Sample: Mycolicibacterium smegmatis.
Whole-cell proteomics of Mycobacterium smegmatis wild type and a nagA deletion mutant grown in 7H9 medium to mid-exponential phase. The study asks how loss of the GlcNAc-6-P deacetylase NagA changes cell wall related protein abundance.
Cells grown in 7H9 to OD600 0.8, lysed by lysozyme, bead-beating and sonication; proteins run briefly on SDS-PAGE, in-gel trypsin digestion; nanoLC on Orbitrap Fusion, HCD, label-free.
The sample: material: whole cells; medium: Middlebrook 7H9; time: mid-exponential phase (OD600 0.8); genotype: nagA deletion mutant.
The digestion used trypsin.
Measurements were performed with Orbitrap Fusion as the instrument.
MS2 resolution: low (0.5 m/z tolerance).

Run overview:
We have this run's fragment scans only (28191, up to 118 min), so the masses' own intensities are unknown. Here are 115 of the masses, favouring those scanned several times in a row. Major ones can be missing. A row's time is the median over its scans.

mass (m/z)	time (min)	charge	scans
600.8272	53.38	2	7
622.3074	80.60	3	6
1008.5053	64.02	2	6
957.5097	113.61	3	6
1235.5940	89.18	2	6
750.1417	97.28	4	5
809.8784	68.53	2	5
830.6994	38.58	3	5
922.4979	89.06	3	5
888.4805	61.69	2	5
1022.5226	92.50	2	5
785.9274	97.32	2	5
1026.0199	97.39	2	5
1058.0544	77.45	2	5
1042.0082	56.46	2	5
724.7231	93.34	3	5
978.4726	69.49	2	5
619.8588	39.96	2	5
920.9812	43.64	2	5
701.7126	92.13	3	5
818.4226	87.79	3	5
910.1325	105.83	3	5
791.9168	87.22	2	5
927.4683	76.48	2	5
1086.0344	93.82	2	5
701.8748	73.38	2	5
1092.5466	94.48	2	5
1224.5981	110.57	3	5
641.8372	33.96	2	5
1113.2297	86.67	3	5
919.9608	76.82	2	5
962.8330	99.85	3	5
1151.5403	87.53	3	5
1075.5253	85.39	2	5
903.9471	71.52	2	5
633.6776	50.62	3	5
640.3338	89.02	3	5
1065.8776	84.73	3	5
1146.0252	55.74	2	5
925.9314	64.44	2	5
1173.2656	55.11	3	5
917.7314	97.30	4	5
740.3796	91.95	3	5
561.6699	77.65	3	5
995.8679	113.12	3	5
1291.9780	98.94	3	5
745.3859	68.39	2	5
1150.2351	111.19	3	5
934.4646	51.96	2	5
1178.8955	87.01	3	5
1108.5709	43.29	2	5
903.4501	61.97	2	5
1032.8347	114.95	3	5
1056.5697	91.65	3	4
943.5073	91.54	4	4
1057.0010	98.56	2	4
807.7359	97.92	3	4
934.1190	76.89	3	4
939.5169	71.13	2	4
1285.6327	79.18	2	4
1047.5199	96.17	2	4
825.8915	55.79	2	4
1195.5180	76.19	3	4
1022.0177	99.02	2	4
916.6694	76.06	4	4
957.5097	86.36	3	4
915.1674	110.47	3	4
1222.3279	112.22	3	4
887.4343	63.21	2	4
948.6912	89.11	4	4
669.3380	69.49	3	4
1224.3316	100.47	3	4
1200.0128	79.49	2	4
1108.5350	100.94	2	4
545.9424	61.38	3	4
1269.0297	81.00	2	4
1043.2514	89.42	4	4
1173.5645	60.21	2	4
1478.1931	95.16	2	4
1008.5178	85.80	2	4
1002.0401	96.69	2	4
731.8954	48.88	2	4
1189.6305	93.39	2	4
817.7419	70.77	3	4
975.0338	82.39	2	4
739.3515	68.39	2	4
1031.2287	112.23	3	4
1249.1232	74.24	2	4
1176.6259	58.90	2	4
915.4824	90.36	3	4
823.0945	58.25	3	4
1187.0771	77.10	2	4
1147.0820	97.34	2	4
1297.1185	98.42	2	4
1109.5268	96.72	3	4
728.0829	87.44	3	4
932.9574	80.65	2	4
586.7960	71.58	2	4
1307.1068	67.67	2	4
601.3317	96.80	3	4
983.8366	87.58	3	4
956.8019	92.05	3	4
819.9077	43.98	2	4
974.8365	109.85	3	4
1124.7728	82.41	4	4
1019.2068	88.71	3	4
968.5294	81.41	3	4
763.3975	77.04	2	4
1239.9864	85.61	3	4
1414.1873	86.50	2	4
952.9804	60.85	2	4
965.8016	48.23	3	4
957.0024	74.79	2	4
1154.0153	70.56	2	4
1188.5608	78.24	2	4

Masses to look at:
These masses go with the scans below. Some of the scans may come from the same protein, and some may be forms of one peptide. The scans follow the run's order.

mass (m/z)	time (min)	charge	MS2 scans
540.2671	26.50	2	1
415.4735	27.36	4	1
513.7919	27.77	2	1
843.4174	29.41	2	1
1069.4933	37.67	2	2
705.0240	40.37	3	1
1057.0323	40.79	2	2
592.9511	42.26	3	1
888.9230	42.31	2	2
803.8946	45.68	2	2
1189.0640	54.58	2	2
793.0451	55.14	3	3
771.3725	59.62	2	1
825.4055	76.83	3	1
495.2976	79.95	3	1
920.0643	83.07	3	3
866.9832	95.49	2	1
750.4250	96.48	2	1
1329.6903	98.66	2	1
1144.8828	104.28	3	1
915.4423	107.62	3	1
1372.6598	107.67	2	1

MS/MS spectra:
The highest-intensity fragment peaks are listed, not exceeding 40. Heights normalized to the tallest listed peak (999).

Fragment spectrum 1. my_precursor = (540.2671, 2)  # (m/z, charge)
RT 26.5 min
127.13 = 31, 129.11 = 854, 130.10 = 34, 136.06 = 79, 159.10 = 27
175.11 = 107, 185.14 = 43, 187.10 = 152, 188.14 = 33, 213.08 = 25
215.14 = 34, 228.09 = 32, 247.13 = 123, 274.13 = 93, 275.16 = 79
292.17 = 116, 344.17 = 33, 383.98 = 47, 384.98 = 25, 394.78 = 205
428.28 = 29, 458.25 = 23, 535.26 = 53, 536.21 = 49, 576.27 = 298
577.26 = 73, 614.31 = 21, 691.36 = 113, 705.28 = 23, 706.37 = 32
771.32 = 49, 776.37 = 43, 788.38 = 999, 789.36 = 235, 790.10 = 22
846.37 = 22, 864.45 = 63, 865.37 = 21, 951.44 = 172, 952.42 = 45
Best match: KYPDTNWR
Estimated confidence: almost certain
From: 2-isopropylmalate synthase (leuA, I7GGA0)
Annotated peaks:
136.06  imm(Y)
159.10  imm(W)
175.11  y1
274.13  b2-H2O
292.17  b2
344.17  y2-NH3
394.78  y6(2+)
458.25  y3-NH3
576.27  y4
691.36  y5
771.32  y6-NH3
788.38  y6
789.36  y6+i
951.44  y7
952.42  y7+i

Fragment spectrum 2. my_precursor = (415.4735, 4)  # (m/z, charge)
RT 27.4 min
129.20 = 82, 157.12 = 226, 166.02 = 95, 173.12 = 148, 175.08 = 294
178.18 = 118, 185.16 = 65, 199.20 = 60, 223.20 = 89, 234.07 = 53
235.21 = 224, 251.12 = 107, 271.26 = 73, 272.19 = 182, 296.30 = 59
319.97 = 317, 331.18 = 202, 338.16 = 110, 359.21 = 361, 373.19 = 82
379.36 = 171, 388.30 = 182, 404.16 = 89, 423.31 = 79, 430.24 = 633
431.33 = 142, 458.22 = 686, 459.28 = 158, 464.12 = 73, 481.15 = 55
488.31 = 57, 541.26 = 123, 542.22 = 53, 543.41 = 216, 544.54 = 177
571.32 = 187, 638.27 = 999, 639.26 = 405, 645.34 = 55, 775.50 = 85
Best match: RDSVILSLHPHNDR
Estimated confidence: almost certain
From: 2-isopropylmalate synthase (leuA, I7GGA0)
Annotated peaks:
129.20  a1
157.12  y1-H2O
175.08  y1
271.26  y4(2+)
272.19  b2
319.97  y5(2+) or y8-H2O(3+)
331.18  a3
359.21  b3
388.30  y6(2+)
404.16  y3
430.24  a4
458.22  b4
459.28  b4+i
488.31  y8(2+)
541.26  y4
542.22  y4+i
571.32  b5
638.27  y5
639.26  y5+i
775.50  y6

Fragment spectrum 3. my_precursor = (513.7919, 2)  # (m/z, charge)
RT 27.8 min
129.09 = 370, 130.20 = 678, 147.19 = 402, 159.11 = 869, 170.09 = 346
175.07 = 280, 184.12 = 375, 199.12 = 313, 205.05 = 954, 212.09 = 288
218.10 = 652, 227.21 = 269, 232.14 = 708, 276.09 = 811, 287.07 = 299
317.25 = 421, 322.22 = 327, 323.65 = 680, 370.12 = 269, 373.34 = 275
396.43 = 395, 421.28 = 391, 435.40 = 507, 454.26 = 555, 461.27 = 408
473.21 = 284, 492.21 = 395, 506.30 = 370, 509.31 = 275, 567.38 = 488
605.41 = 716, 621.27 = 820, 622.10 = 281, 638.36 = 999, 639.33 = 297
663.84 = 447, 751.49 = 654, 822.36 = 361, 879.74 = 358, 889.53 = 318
Best match: M[Oxidation]GALALHVAK
Estimated confidence: almost certain
From: Phosphate-specific transport system accessory protein PhoU (phoU, A0R4B7)
Annotated peaks:
129.09  y1-H2O
147.19  y1
205.05  b2
218.10  y2
276.09  b3
317.25  y3
454.26  y4
567.38  y5
638.36  y6
639.33  y6+i
751.49  y7

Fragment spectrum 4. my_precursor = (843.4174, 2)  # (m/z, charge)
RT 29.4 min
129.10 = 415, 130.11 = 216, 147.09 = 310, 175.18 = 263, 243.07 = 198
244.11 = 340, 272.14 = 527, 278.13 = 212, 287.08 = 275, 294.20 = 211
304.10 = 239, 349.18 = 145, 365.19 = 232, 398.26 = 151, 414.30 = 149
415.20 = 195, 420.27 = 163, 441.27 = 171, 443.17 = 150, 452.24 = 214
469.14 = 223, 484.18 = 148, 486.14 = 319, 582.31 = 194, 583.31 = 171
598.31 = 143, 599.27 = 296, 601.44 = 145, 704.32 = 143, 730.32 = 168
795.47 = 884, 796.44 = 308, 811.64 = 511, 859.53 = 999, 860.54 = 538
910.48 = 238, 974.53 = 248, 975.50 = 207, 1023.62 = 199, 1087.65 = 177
Best match: DGNQALIDPM[Oxidation]SPQRK
Estimated confidence: almost certain
From: 2-isopropylmalate synthase (leuA, I7GGA0)
Annotated peaks:
129.10  y1-H2O
147.09  y1
287.08  b3
398.26  b4-NH3
414.30  y3-NH3
415.20  b4
469.14  b5-NH3
486.14  b5
582.31  b6-NH3
598.31  y5-NH3
599.27  b6
859.53  y7
860.54  y7+i
974.53  y8
1087.65  y9

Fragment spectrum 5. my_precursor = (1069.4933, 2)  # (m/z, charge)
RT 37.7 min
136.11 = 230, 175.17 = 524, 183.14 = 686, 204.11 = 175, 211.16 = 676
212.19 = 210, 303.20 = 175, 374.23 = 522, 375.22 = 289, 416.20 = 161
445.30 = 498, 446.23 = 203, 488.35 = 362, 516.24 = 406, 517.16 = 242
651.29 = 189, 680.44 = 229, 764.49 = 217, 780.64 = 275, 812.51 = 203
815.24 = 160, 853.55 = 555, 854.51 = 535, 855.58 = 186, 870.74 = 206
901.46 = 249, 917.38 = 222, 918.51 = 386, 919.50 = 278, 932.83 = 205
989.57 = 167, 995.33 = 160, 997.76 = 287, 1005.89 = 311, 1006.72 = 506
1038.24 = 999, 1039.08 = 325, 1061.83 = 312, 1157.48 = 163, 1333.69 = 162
Best match: PLYAAYGSNM[Oxidation]HPEQM[Oxidation]LQR
Estimated confidence: highly likely
From: Gamma-glutamylcyclotransferase (MSMEG_1734, A0QT68)
Annotated peaks:
136.11  imm(Y)
175.17  y1
183.14  a2
211.16  b2
303.20  y2
374.23  b3
416.20  y3
445.30  b4
446.23  b4+i
488.35  a5
516.24  b5
917.38  y7
918.51  b16(2+)

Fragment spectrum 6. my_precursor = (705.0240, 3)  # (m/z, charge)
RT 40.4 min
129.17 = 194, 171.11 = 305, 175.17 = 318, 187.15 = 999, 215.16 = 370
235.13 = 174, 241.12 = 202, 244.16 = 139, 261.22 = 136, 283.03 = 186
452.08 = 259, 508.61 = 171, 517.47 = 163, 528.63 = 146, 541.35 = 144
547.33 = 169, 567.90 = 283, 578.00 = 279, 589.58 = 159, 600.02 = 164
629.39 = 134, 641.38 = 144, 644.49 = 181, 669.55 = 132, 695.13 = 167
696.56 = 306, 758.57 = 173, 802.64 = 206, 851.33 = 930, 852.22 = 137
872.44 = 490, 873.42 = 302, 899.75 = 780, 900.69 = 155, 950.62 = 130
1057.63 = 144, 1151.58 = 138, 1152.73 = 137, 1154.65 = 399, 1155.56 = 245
Best match: TITPPSGAPHPGQPAWNTQR
Estimated confidence: almost certain
From: 2-isopropylmalate synthase (leuA, I7GGA0)
Annotated peaks:
175.17  y1
187.15  a2
215.16  b2
528.63  b11(2+)
567.90  y16(3+)
578.00  y10(2+)
600.02  y17(3+)
695.13  y12(2+)
696.56  b15-H2O(2+)
802.64  y15(2+)
851.33  y16(2+)
872.44  y7
873.42  y7+i
899.75  y17(2+)
1057.63  y9
1154.65  y10
1155.56  y10+i

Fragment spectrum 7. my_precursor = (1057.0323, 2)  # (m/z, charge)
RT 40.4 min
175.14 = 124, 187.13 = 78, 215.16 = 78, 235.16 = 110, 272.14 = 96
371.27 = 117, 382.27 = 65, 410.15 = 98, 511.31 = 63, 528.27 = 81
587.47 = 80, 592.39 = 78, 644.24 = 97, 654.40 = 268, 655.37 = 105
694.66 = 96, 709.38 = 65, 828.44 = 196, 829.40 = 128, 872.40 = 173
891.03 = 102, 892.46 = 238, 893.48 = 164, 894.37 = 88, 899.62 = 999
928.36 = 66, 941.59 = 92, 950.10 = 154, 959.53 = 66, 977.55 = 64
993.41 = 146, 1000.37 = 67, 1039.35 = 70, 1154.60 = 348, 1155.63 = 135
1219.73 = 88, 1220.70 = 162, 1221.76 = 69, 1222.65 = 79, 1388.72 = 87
The same neutral mass as scan 6, at another charge and at about the same time. Recurring here: scan 6's b2, y1, y7, y10 and y17(2+).
Best match: TITPPSGAPHPGQPAWNTQR
Estimated confidence: highly likely
From: 2-isopropylmalate synthase (leuA, I7GGA0)
Annotated peaks:
175.14  y1
187.13  a2
215.16  b2
654.40  b7
655.37  b7+i
872.40  y7
899.62  y17(2+)
950.10  y18(2+)
959.53  b10
1000.37  y8
1154.60  y10
1155.63  y10+i
1388.72  y12

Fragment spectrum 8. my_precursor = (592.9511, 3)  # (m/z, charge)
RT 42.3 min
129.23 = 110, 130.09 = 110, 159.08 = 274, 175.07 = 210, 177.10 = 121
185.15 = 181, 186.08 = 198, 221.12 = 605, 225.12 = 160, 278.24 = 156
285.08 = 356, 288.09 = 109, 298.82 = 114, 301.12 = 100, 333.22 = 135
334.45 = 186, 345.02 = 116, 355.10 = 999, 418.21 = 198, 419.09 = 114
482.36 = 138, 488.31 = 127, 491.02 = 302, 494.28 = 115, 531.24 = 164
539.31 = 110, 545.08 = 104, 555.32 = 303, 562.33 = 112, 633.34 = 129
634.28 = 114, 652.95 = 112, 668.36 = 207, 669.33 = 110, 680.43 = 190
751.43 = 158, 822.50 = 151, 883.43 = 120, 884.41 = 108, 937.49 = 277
Best match: APHSPM[Oxidation]AGTGWLHGWR
Estimated confidence: highly likely
From: Gamma-glutamylcyclotransferase (MSMEG_1734, A0QT68)
Annotated peaks:
159.08  imm(W)
175.07  y1
278.24  a3 or y4(2+)
288.09  b3-H2O
355.10  b7(2+)
418.21  y3
555.32  y4 or b11(2+)
668.36  y5
669.33  y5+i
680.43  b13(2+)

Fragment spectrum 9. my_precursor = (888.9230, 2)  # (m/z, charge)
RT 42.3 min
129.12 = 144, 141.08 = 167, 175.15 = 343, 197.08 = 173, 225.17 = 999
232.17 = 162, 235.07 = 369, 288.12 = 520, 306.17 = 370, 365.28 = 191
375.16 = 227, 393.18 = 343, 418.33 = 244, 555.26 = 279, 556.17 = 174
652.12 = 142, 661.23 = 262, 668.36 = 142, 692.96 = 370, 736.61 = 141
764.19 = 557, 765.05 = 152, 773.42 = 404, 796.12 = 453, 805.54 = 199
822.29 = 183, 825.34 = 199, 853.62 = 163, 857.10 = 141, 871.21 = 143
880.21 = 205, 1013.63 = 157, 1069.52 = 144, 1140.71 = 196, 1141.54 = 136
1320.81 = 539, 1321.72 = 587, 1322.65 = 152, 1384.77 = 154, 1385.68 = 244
Same neutral mass as scan 8, at another charge and at about the same time. Recurring here: that scan's y1, y3 and y5.
Best match: APHSPM[Oxidation]AGTGWLHGWR
Estimated confidence: almost certain
From: Gamma-glutamylcyclotransferase (MSMEG_1734, A0QT68)
Annotated peaks:
141.08  a2
175.15  y1
288.12  b3-H2O
306.17  b3
365.28  a4
375.16  b4-H2O
393.18  b4
418.33  y3
555.26  y4
668.36  y5
692.96  y12(2+)
736.61  y13(2+)
796.12  y14-H2O(2+)
853.62  y15(2+)
880.21  precursor-H2O(2+)
1069.52  y9
1140.71  y10
1141.54  y10+i
1384.77  y12

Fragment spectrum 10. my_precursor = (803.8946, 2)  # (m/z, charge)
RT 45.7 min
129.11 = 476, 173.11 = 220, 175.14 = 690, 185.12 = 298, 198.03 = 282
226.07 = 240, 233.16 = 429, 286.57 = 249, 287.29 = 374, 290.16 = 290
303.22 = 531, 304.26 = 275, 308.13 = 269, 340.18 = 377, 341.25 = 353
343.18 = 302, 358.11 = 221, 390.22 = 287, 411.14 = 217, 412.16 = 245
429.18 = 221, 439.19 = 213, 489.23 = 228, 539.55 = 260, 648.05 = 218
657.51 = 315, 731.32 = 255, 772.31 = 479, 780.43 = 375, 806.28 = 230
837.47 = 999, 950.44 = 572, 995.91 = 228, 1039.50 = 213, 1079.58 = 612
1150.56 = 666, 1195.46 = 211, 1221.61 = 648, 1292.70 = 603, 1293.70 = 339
Best match: GTGVAAAELGYQAGADR
Estimated confidence: almost certain
From: 2-isopropylmalate synthase (leuA, I7GGA0)
Annotated peaks:
175.14  y1
198.03  b3-H2O
290.16  y2
343.18  y3-H2O
358.11  a5
429.18  a6
439.19  b6-H2O
489.23  y5
780.43  y7
837.47  y8
950.44  y9
1079.58  y10
1150.56  y11
1221.61  y12
1292.70  y13
1293.70  y13+i

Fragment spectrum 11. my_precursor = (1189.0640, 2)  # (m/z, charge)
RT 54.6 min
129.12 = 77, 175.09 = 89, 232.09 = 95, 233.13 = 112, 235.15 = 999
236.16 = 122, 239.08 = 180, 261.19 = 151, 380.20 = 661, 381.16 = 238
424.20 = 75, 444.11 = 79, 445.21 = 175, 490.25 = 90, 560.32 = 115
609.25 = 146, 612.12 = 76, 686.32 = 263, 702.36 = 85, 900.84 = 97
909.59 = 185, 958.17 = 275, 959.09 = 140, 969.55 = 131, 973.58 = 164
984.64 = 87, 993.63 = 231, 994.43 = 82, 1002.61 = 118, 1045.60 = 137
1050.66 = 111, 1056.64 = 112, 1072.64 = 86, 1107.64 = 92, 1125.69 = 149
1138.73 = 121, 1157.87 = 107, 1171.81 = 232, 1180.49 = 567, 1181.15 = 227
Best match: HPYGGDLVYTAFSGSHQDAINK
Estimated confidence: highly likely
From: 2-isopropylmalate synthase (leuA, I7GGA0)
Annotated peaks:
129.12  y1-H2O
235.15  b2
261.19  y2
380.20  b3-H2O
381.16  b3-H2O+i
445.21  y4
560.32  y5
609.25  b6-H2O
909.59  b17(2+)
969.55  y9
1002.61  b9 or b19(2+)
1056.64  y10
1180.49  precursor-H2O(2+)

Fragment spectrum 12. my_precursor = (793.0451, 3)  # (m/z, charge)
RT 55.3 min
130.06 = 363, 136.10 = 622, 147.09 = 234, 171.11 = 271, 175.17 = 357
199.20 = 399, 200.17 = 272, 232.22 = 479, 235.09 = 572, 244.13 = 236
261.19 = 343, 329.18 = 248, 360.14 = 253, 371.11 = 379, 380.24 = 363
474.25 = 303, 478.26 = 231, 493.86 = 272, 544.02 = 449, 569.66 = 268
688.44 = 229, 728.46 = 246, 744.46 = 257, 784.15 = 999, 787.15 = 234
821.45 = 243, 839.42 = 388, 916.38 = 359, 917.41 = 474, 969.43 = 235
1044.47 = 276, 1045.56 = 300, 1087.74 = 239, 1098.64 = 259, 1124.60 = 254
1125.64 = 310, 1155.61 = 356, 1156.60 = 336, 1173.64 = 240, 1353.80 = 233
The same neutral mass as scan 11, at another charge. Recurring here: scan 11's b2, y2 and y9.
Best match: HPYGGDLVYTAFSGSHQDAINK
Estimated confidence: highly likely
From: 2-isopropylmalate synthase (leuA, I7GGA0)
Annotated peaks:
136.10  imm(Y)
147.09  y1
235.09  b2
244.13  y2-NH3
261.19  y2
371.11  b7(2+)
380.24  b3-H2O
688.44  y6 or y13(2+)
744.46  b21(3+)
787.15  precursor-H2O(3+)
821.45  b8-H2O
839.42  b8
969.43  y9

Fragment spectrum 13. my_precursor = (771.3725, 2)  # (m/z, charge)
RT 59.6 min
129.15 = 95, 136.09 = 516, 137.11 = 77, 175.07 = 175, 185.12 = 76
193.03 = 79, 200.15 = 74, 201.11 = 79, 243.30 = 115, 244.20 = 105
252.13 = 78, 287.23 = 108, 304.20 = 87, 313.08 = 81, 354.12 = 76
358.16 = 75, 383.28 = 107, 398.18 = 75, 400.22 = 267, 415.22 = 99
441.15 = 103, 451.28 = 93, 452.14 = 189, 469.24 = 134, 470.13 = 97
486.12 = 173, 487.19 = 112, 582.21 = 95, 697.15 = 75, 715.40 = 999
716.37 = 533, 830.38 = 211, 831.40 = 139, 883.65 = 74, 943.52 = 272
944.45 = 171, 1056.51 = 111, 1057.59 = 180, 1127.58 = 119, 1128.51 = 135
Compared with scan 4, the neutral mass is about 144.09 Da lighter. Recurring here: that scan's b3, b4 and b5. Moved by the same mass: that scan's y7 to 715.40 (y6 here), y8 to 830.38 (y7 here), y9 to 943.52 (y8 here).
Best match: DGNQALIDPMSPQR
Estimated confidence: almost certain
From: 2-isopropylmalate synthase (leuA, I7GGA0)
Annotated peaks:
175.07  y1
287.23  b3
383.28  y3-NH3
398.18  b4-NH3
400.22  y3
415.22  b4
469.24  b5-NH3 or y4-H2O
486.12  b5
582.21  b6-NH3
715.40  y6
716.37  y6+i
830.38  y7
831.40  y7+i
943.52  y8
944.45  y8+i
1056.51  y9
1127.58  y10

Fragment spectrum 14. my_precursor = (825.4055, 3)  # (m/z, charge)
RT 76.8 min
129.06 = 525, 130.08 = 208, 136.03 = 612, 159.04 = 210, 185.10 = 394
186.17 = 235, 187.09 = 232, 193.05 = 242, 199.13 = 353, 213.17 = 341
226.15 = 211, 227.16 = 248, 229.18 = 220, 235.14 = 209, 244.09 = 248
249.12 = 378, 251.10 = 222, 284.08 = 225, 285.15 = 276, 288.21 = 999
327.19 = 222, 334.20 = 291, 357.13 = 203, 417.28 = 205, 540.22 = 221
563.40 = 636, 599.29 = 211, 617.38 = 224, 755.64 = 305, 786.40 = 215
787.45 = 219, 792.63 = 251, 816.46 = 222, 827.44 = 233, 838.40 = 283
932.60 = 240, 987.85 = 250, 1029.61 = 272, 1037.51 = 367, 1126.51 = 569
Best match: YIGVM[Oxidation]ADAAEIAGAPPEYVHDLR
Estimated confidence: highly likely
From: Gamma-glutamylcyclotransferase (MSMEG_1734, A0QT68)
Annotated peaks:
136.03  imm(Y)
249.12  a2
288.21  y2
334.20  b3
540.22  y4
563.40  y9(2+)
1037.51  b10

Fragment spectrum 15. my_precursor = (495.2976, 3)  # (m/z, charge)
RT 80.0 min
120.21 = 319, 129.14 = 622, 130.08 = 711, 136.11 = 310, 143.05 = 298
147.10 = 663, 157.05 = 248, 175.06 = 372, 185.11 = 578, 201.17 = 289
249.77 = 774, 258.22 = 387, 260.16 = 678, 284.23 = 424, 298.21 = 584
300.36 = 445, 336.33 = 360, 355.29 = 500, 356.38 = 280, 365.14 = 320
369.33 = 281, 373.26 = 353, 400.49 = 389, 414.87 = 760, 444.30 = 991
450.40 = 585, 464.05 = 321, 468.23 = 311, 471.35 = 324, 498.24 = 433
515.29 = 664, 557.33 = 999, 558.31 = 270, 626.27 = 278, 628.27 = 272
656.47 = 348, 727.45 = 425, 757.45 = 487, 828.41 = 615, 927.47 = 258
Best match: WLWAVARVLIEK
Estimated confidence: more likely than not
From: nitrile hydratase (MSMEG_6266, A0R5P7), if the peptide is right
Annotated peaks:
129.14  y1-H2O
147.10  y1
300.36  b2
414.87  y7(2+)
557.33  b4
558.31  b4+i
628.27  a5
656.47  b5
727.45  b6
757.45  y6
828.41  y7
927.47  y8

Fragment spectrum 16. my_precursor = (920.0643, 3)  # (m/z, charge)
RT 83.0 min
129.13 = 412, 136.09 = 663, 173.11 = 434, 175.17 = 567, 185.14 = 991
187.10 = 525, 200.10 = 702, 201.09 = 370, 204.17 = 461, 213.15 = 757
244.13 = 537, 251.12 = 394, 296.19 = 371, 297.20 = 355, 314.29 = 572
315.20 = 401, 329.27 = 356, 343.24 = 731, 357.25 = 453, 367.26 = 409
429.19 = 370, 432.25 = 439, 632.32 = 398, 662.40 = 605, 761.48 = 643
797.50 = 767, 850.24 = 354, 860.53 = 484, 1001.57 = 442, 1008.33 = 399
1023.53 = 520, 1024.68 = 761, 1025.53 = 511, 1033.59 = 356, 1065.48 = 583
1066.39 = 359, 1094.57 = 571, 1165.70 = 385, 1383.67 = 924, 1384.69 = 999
Best match: DYSEHAM[Oxidation]SAGEEAQAAAYVEAEIDGK
Estimated confidence: highly likely
From: 2-isopropylmalate synthase (leuA, I7GGA0)
Annotated peaks:
129.13  y1-H2O
136.09  imm(Y)
204.17  y2
251.12  a2
432.25  y4
632.32  y6
662.40  b12(2+)
761.48  y7
797.50  b15(2+)
850.24  b7
860.53  y8
1008.33  b9
1023.53  y9
1065.48  b10
1066.39  b10+i
1094.57  y10
1165.70  y11

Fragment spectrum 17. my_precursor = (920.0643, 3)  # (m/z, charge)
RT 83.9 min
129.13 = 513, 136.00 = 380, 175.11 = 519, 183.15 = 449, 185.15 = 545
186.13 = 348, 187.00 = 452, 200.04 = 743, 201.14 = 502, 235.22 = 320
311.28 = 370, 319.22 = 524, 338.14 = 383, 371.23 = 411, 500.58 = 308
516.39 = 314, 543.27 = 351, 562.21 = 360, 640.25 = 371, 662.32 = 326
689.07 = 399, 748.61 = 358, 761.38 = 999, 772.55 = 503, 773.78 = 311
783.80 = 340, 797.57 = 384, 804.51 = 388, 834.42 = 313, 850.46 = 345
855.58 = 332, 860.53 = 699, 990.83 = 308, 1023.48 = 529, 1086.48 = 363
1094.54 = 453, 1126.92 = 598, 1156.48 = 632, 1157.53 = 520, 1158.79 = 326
Same precursor as scan 16. Shared peaks include that scan's b7, b12(2+), b15(2+), y7, y8, y9 and y10.
Best match: DYSEHAM[Oxidation]SAGEEAQAAAYVEAEIDGK
Estimated confidence: highly likely
From: 2-isopropylmalate synthase (leuA, I7GGA0)
Annotated peaks:
129.13  y1-H2O
136.00  imm(Y)
319.22  y3
338.14  a3
662.32  b12(2+)
761.38  y7
797.57  b15(2+)
850.46  b7
860.53  y8
1023.48  y9
1094.54  y10

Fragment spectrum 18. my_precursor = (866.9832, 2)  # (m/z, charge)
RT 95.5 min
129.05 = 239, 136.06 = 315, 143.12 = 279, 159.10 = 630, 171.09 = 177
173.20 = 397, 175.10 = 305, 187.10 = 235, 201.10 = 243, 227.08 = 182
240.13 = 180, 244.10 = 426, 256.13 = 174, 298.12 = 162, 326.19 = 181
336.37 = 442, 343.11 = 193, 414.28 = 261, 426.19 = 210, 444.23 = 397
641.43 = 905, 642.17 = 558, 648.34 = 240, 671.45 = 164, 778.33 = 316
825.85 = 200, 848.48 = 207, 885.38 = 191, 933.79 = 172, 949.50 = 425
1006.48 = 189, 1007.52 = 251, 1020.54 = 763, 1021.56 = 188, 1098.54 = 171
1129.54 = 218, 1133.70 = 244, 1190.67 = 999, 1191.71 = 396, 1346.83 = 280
Best match: TVWGVGIATSITTASLR
Estimated confidence: almost certain
From: 2-isopropylmalate synthase (leuA, I7GGA0)
Annotated peaks:
159.10  imm(W)
173.20  a2
175.10  y1
201.10  b2
426.19  b4-H2O
444.23  b4
648.34  y6
848.48  y8
885.38  b9
949.50  y9
1020.54  y10
1021.56  y10+i
1133.70  y11
1190.67  y12
1191.71  y12+i
1346.83  y14

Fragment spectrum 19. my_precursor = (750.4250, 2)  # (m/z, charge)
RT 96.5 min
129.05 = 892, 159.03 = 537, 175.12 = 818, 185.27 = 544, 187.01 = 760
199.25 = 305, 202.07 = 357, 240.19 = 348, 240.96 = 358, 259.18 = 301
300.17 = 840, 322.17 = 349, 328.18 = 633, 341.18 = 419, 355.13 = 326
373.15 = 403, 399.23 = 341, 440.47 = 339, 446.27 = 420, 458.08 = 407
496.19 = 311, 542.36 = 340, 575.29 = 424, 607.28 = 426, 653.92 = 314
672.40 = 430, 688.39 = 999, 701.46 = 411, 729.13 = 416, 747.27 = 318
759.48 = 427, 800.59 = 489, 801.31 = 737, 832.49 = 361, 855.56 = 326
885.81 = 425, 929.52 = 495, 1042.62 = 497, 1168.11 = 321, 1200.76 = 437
Best match: TVVSAIQIIADVDR
Estimated confidence: almost certain
From: Phosphate-specific transport system accessory protein PhoU (phoU, A0R4B7)
Annotated peaks:
175.12  y1
300.17  b3
575.29  y5
688.39  y6
801.31  y7
929.52  y8
1042.62  y9
1200.76  y11

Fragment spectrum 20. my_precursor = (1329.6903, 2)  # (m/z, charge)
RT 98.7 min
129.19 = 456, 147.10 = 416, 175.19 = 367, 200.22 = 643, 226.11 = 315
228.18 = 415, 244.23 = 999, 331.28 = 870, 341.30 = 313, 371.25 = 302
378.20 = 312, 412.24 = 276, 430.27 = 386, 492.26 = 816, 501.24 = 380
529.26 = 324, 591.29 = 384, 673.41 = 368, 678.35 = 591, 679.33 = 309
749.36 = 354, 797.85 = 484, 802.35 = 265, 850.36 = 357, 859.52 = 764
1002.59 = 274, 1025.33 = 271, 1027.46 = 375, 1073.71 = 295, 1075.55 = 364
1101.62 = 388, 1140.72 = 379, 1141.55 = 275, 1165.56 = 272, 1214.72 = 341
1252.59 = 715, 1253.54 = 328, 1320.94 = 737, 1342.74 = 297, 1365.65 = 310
Best match: RLQIEFSQVIQQITDGEGGEVSPK
Estimated confidence: almost certain
From: 2-isopropylmalate synthase (leuA, I7GGA0)
Annotated peaks:
129.19  a1
147.10  y1
226.11  y2-H2O
244.23  y2
331.28  y3
412.24  y4-H2O
430.27  y4
673.41  y7
802.35  y8
859.52  y9
1002.59  b8
1073.71  a9
1075.55  y11
1101.62  b9
1214.72  b10
1320.94  precursor-H2O(2+)
1342.74  b11

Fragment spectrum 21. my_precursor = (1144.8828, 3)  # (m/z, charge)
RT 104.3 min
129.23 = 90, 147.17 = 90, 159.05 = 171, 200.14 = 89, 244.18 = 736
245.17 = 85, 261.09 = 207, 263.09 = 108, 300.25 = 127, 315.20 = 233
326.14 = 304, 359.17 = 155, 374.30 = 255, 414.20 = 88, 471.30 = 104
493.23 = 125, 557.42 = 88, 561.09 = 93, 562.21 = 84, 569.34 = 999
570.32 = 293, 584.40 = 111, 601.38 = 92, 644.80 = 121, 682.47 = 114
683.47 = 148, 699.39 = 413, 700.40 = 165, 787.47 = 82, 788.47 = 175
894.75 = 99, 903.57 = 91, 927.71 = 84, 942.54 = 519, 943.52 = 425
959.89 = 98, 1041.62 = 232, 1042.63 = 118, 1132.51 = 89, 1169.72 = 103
Best match: GLDQM[Oxidation]KVDADAAGADM[Oxidation]DDILWQVPYLPIDPK
Estimated confidence: highly likely
From: 2-isopropylmalate synthase (leuA, I7GGA0)
Annotated peaks:
147.17  y1
159.05  imm(W)
244.18  y2
359.17  y3
414.20  b4
569.34  y5
570.32  y5+i
644.80  b13(2+)
682.47  y6
788.47  b7
903.57  b8
942.54  y8
1041.62  y9
1042.63  y9+i
1132.51  b21(2+) or a11
1169.72  y10

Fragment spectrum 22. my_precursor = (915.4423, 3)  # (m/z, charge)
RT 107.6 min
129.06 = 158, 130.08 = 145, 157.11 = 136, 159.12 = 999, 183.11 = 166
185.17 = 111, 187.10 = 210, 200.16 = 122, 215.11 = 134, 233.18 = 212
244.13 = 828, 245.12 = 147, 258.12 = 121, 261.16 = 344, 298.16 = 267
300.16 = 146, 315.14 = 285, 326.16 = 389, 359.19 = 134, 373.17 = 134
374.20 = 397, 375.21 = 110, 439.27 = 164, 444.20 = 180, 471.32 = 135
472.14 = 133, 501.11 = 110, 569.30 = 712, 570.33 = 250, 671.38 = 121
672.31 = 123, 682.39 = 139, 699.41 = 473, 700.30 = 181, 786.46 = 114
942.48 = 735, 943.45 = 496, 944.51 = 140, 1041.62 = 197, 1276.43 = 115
Relative to scan 21, this peptide measures about 688.32 Da lighter. Recurring here: scan 21's y2, y3, y5, y6, y8 and y9. Shifted by that mass: that scan's b8 to 215.11 (b2 here).
Best match: VDADAAGADM[Oxidation]DDILWQVPYLPIDPK
Estimated confidence: highly likely
From: 2-isopropylmalate synthase (leuA, I7GGA0)
Annotated peaks:
129.06  y1-H2O
159.12  imm(W)
187.10  a2
215.11  b2
244.13  y2
258.12  a3
359.19  y3
373.17  a4
444.20  a5
569.30  y5
570.33  y5+i
671.38  b8
682.39  y6
942.48  y8
943.45  y8+i
1041.62  y9
1276.43  b13

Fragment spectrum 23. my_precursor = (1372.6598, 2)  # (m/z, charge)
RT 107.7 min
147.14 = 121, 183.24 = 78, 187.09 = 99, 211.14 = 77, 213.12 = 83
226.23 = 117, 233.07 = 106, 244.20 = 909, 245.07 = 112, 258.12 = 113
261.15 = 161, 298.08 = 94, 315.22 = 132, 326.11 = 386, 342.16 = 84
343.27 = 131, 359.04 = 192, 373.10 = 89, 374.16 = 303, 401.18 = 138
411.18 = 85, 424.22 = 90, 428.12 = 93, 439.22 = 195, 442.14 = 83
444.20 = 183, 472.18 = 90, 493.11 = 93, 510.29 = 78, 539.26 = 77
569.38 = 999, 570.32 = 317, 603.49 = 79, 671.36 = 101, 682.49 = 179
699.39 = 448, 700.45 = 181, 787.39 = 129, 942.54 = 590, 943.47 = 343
The same neutral mass as scan 22, in a different charge state and at about the same time. Recurring here: that scan's b8, y2, y5, y6 and y8.
Best match: VDADAAGADM[Oxidation]DDILWQVPYLPIDPK
Estimated confidence: highly likely
From: 2-isopropylmalate synthase (leuA, I7GGA0)
Annotated peaks:
147.14  y1
187.09  a2
226.23  y2-H2O
244.20  y2
258.12  a3
342.16  y3-NH3
373.10  a4
401.18  b4
444.20  a5
472.18  b5
569.38  y5
570.32  y5+i
671.36  b8
682.49  y6
942.54  y8
943.47  y8+i

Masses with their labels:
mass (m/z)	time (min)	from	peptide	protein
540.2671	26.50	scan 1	KYPDTNWR	leuA
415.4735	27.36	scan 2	RDSVILSLHPHNDR	leuA
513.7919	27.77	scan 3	M[Oxidation]GALALHVAK	phoU
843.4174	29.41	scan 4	DGNQALIDPM[Oxidation]SPQRK	leuA
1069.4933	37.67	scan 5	PLYAAYGSNM[Oxidation]HPEQM[Oxidation]LQR	Gamma-glutamylcyclotransferase (A0QT68)
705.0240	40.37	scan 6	TITPPSGAPHPGQPAWNTQR	leuA
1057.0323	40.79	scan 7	TITPPSGAPHPGQPAWNTQR	leuA
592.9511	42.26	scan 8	APHSPM[Oxidation]AGTGWLHGWR	Gamma-glutamylcyclotransferase (A0QT68)
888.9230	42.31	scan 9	APHSPM[Oxidation]AGTGWLHGWR	Gamma-glutamylcyclotransferase (A0QT68)
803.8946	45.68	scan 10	GTGVAAAELGYQAGADR	leuA
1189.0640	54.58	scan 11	HPYGGDLVYTAFSGSHQDAINK	leuA
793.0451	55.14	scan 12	HPYGGDLVYTAFSGSHQDAINK	leuA
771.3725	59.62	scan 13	DGNQALIDPMSPQR	leuA
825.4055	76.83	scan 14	YIGVM[Oxidation]ADAAEIAGAPPEYVHDLR	Gamma-glutamylcyclotransferase (A0QT68)
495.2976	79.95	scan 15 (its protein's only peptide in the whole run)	WLWAVARVLIEK (uncertain)	nitrile hydratase (A0R5P7), if the peptide is right (rests on one peptide)
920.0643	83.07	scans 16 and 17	DYSEHAM[Oxidation]SAGEEAQAAAYVEAEIDGK	leuA
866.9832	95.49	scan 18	TVWGVGIATSITTASLR	leuA
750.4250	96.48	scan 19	TVVSAIQIIADVDR	phoU
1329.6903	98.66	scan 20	RLQIEFSQVIQQITDGEGGEVSPK	leuA
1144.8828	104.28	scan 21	GLDQM[Oxidation]KVDADAAGADM[Oxidation]DDILWQVPYLPIDPK	leuA
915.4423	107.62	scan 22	VDADAAGADM[Oxidation]DDILWQVPYLPIDPK	leuA
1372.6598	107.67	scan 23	VDADAAGADM[Oxidation]DDILWQVPYLPIDPK	leuA

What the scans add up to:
- Scans 1, 2, 4, 6, 7, 10, 11, 12, 13, 16, 17, 18, 20, 21, 22 and 23: 12 peptides of 2-isopropylmalate synthase (leuA, I7GGA0). These scans cover residues 16-35, 79-93, 203-210, 275-305, 362-414, 450-473 and 548-590 of its 602 residues.
- Scans 3 and 19: 2 peptides of Phosphate-specific transport system accessory protein PhoU (phoU, A0R4B7). These scans cover residues 79-102 of its 222 residues.
- Scans 5, 8, 9 and 14: 3 peptides of Gamma-glutamylcyclotransferase (MSMEG_1734, A0QT68). These scans cover residues 2-35 and 124-146 of its 155 residues.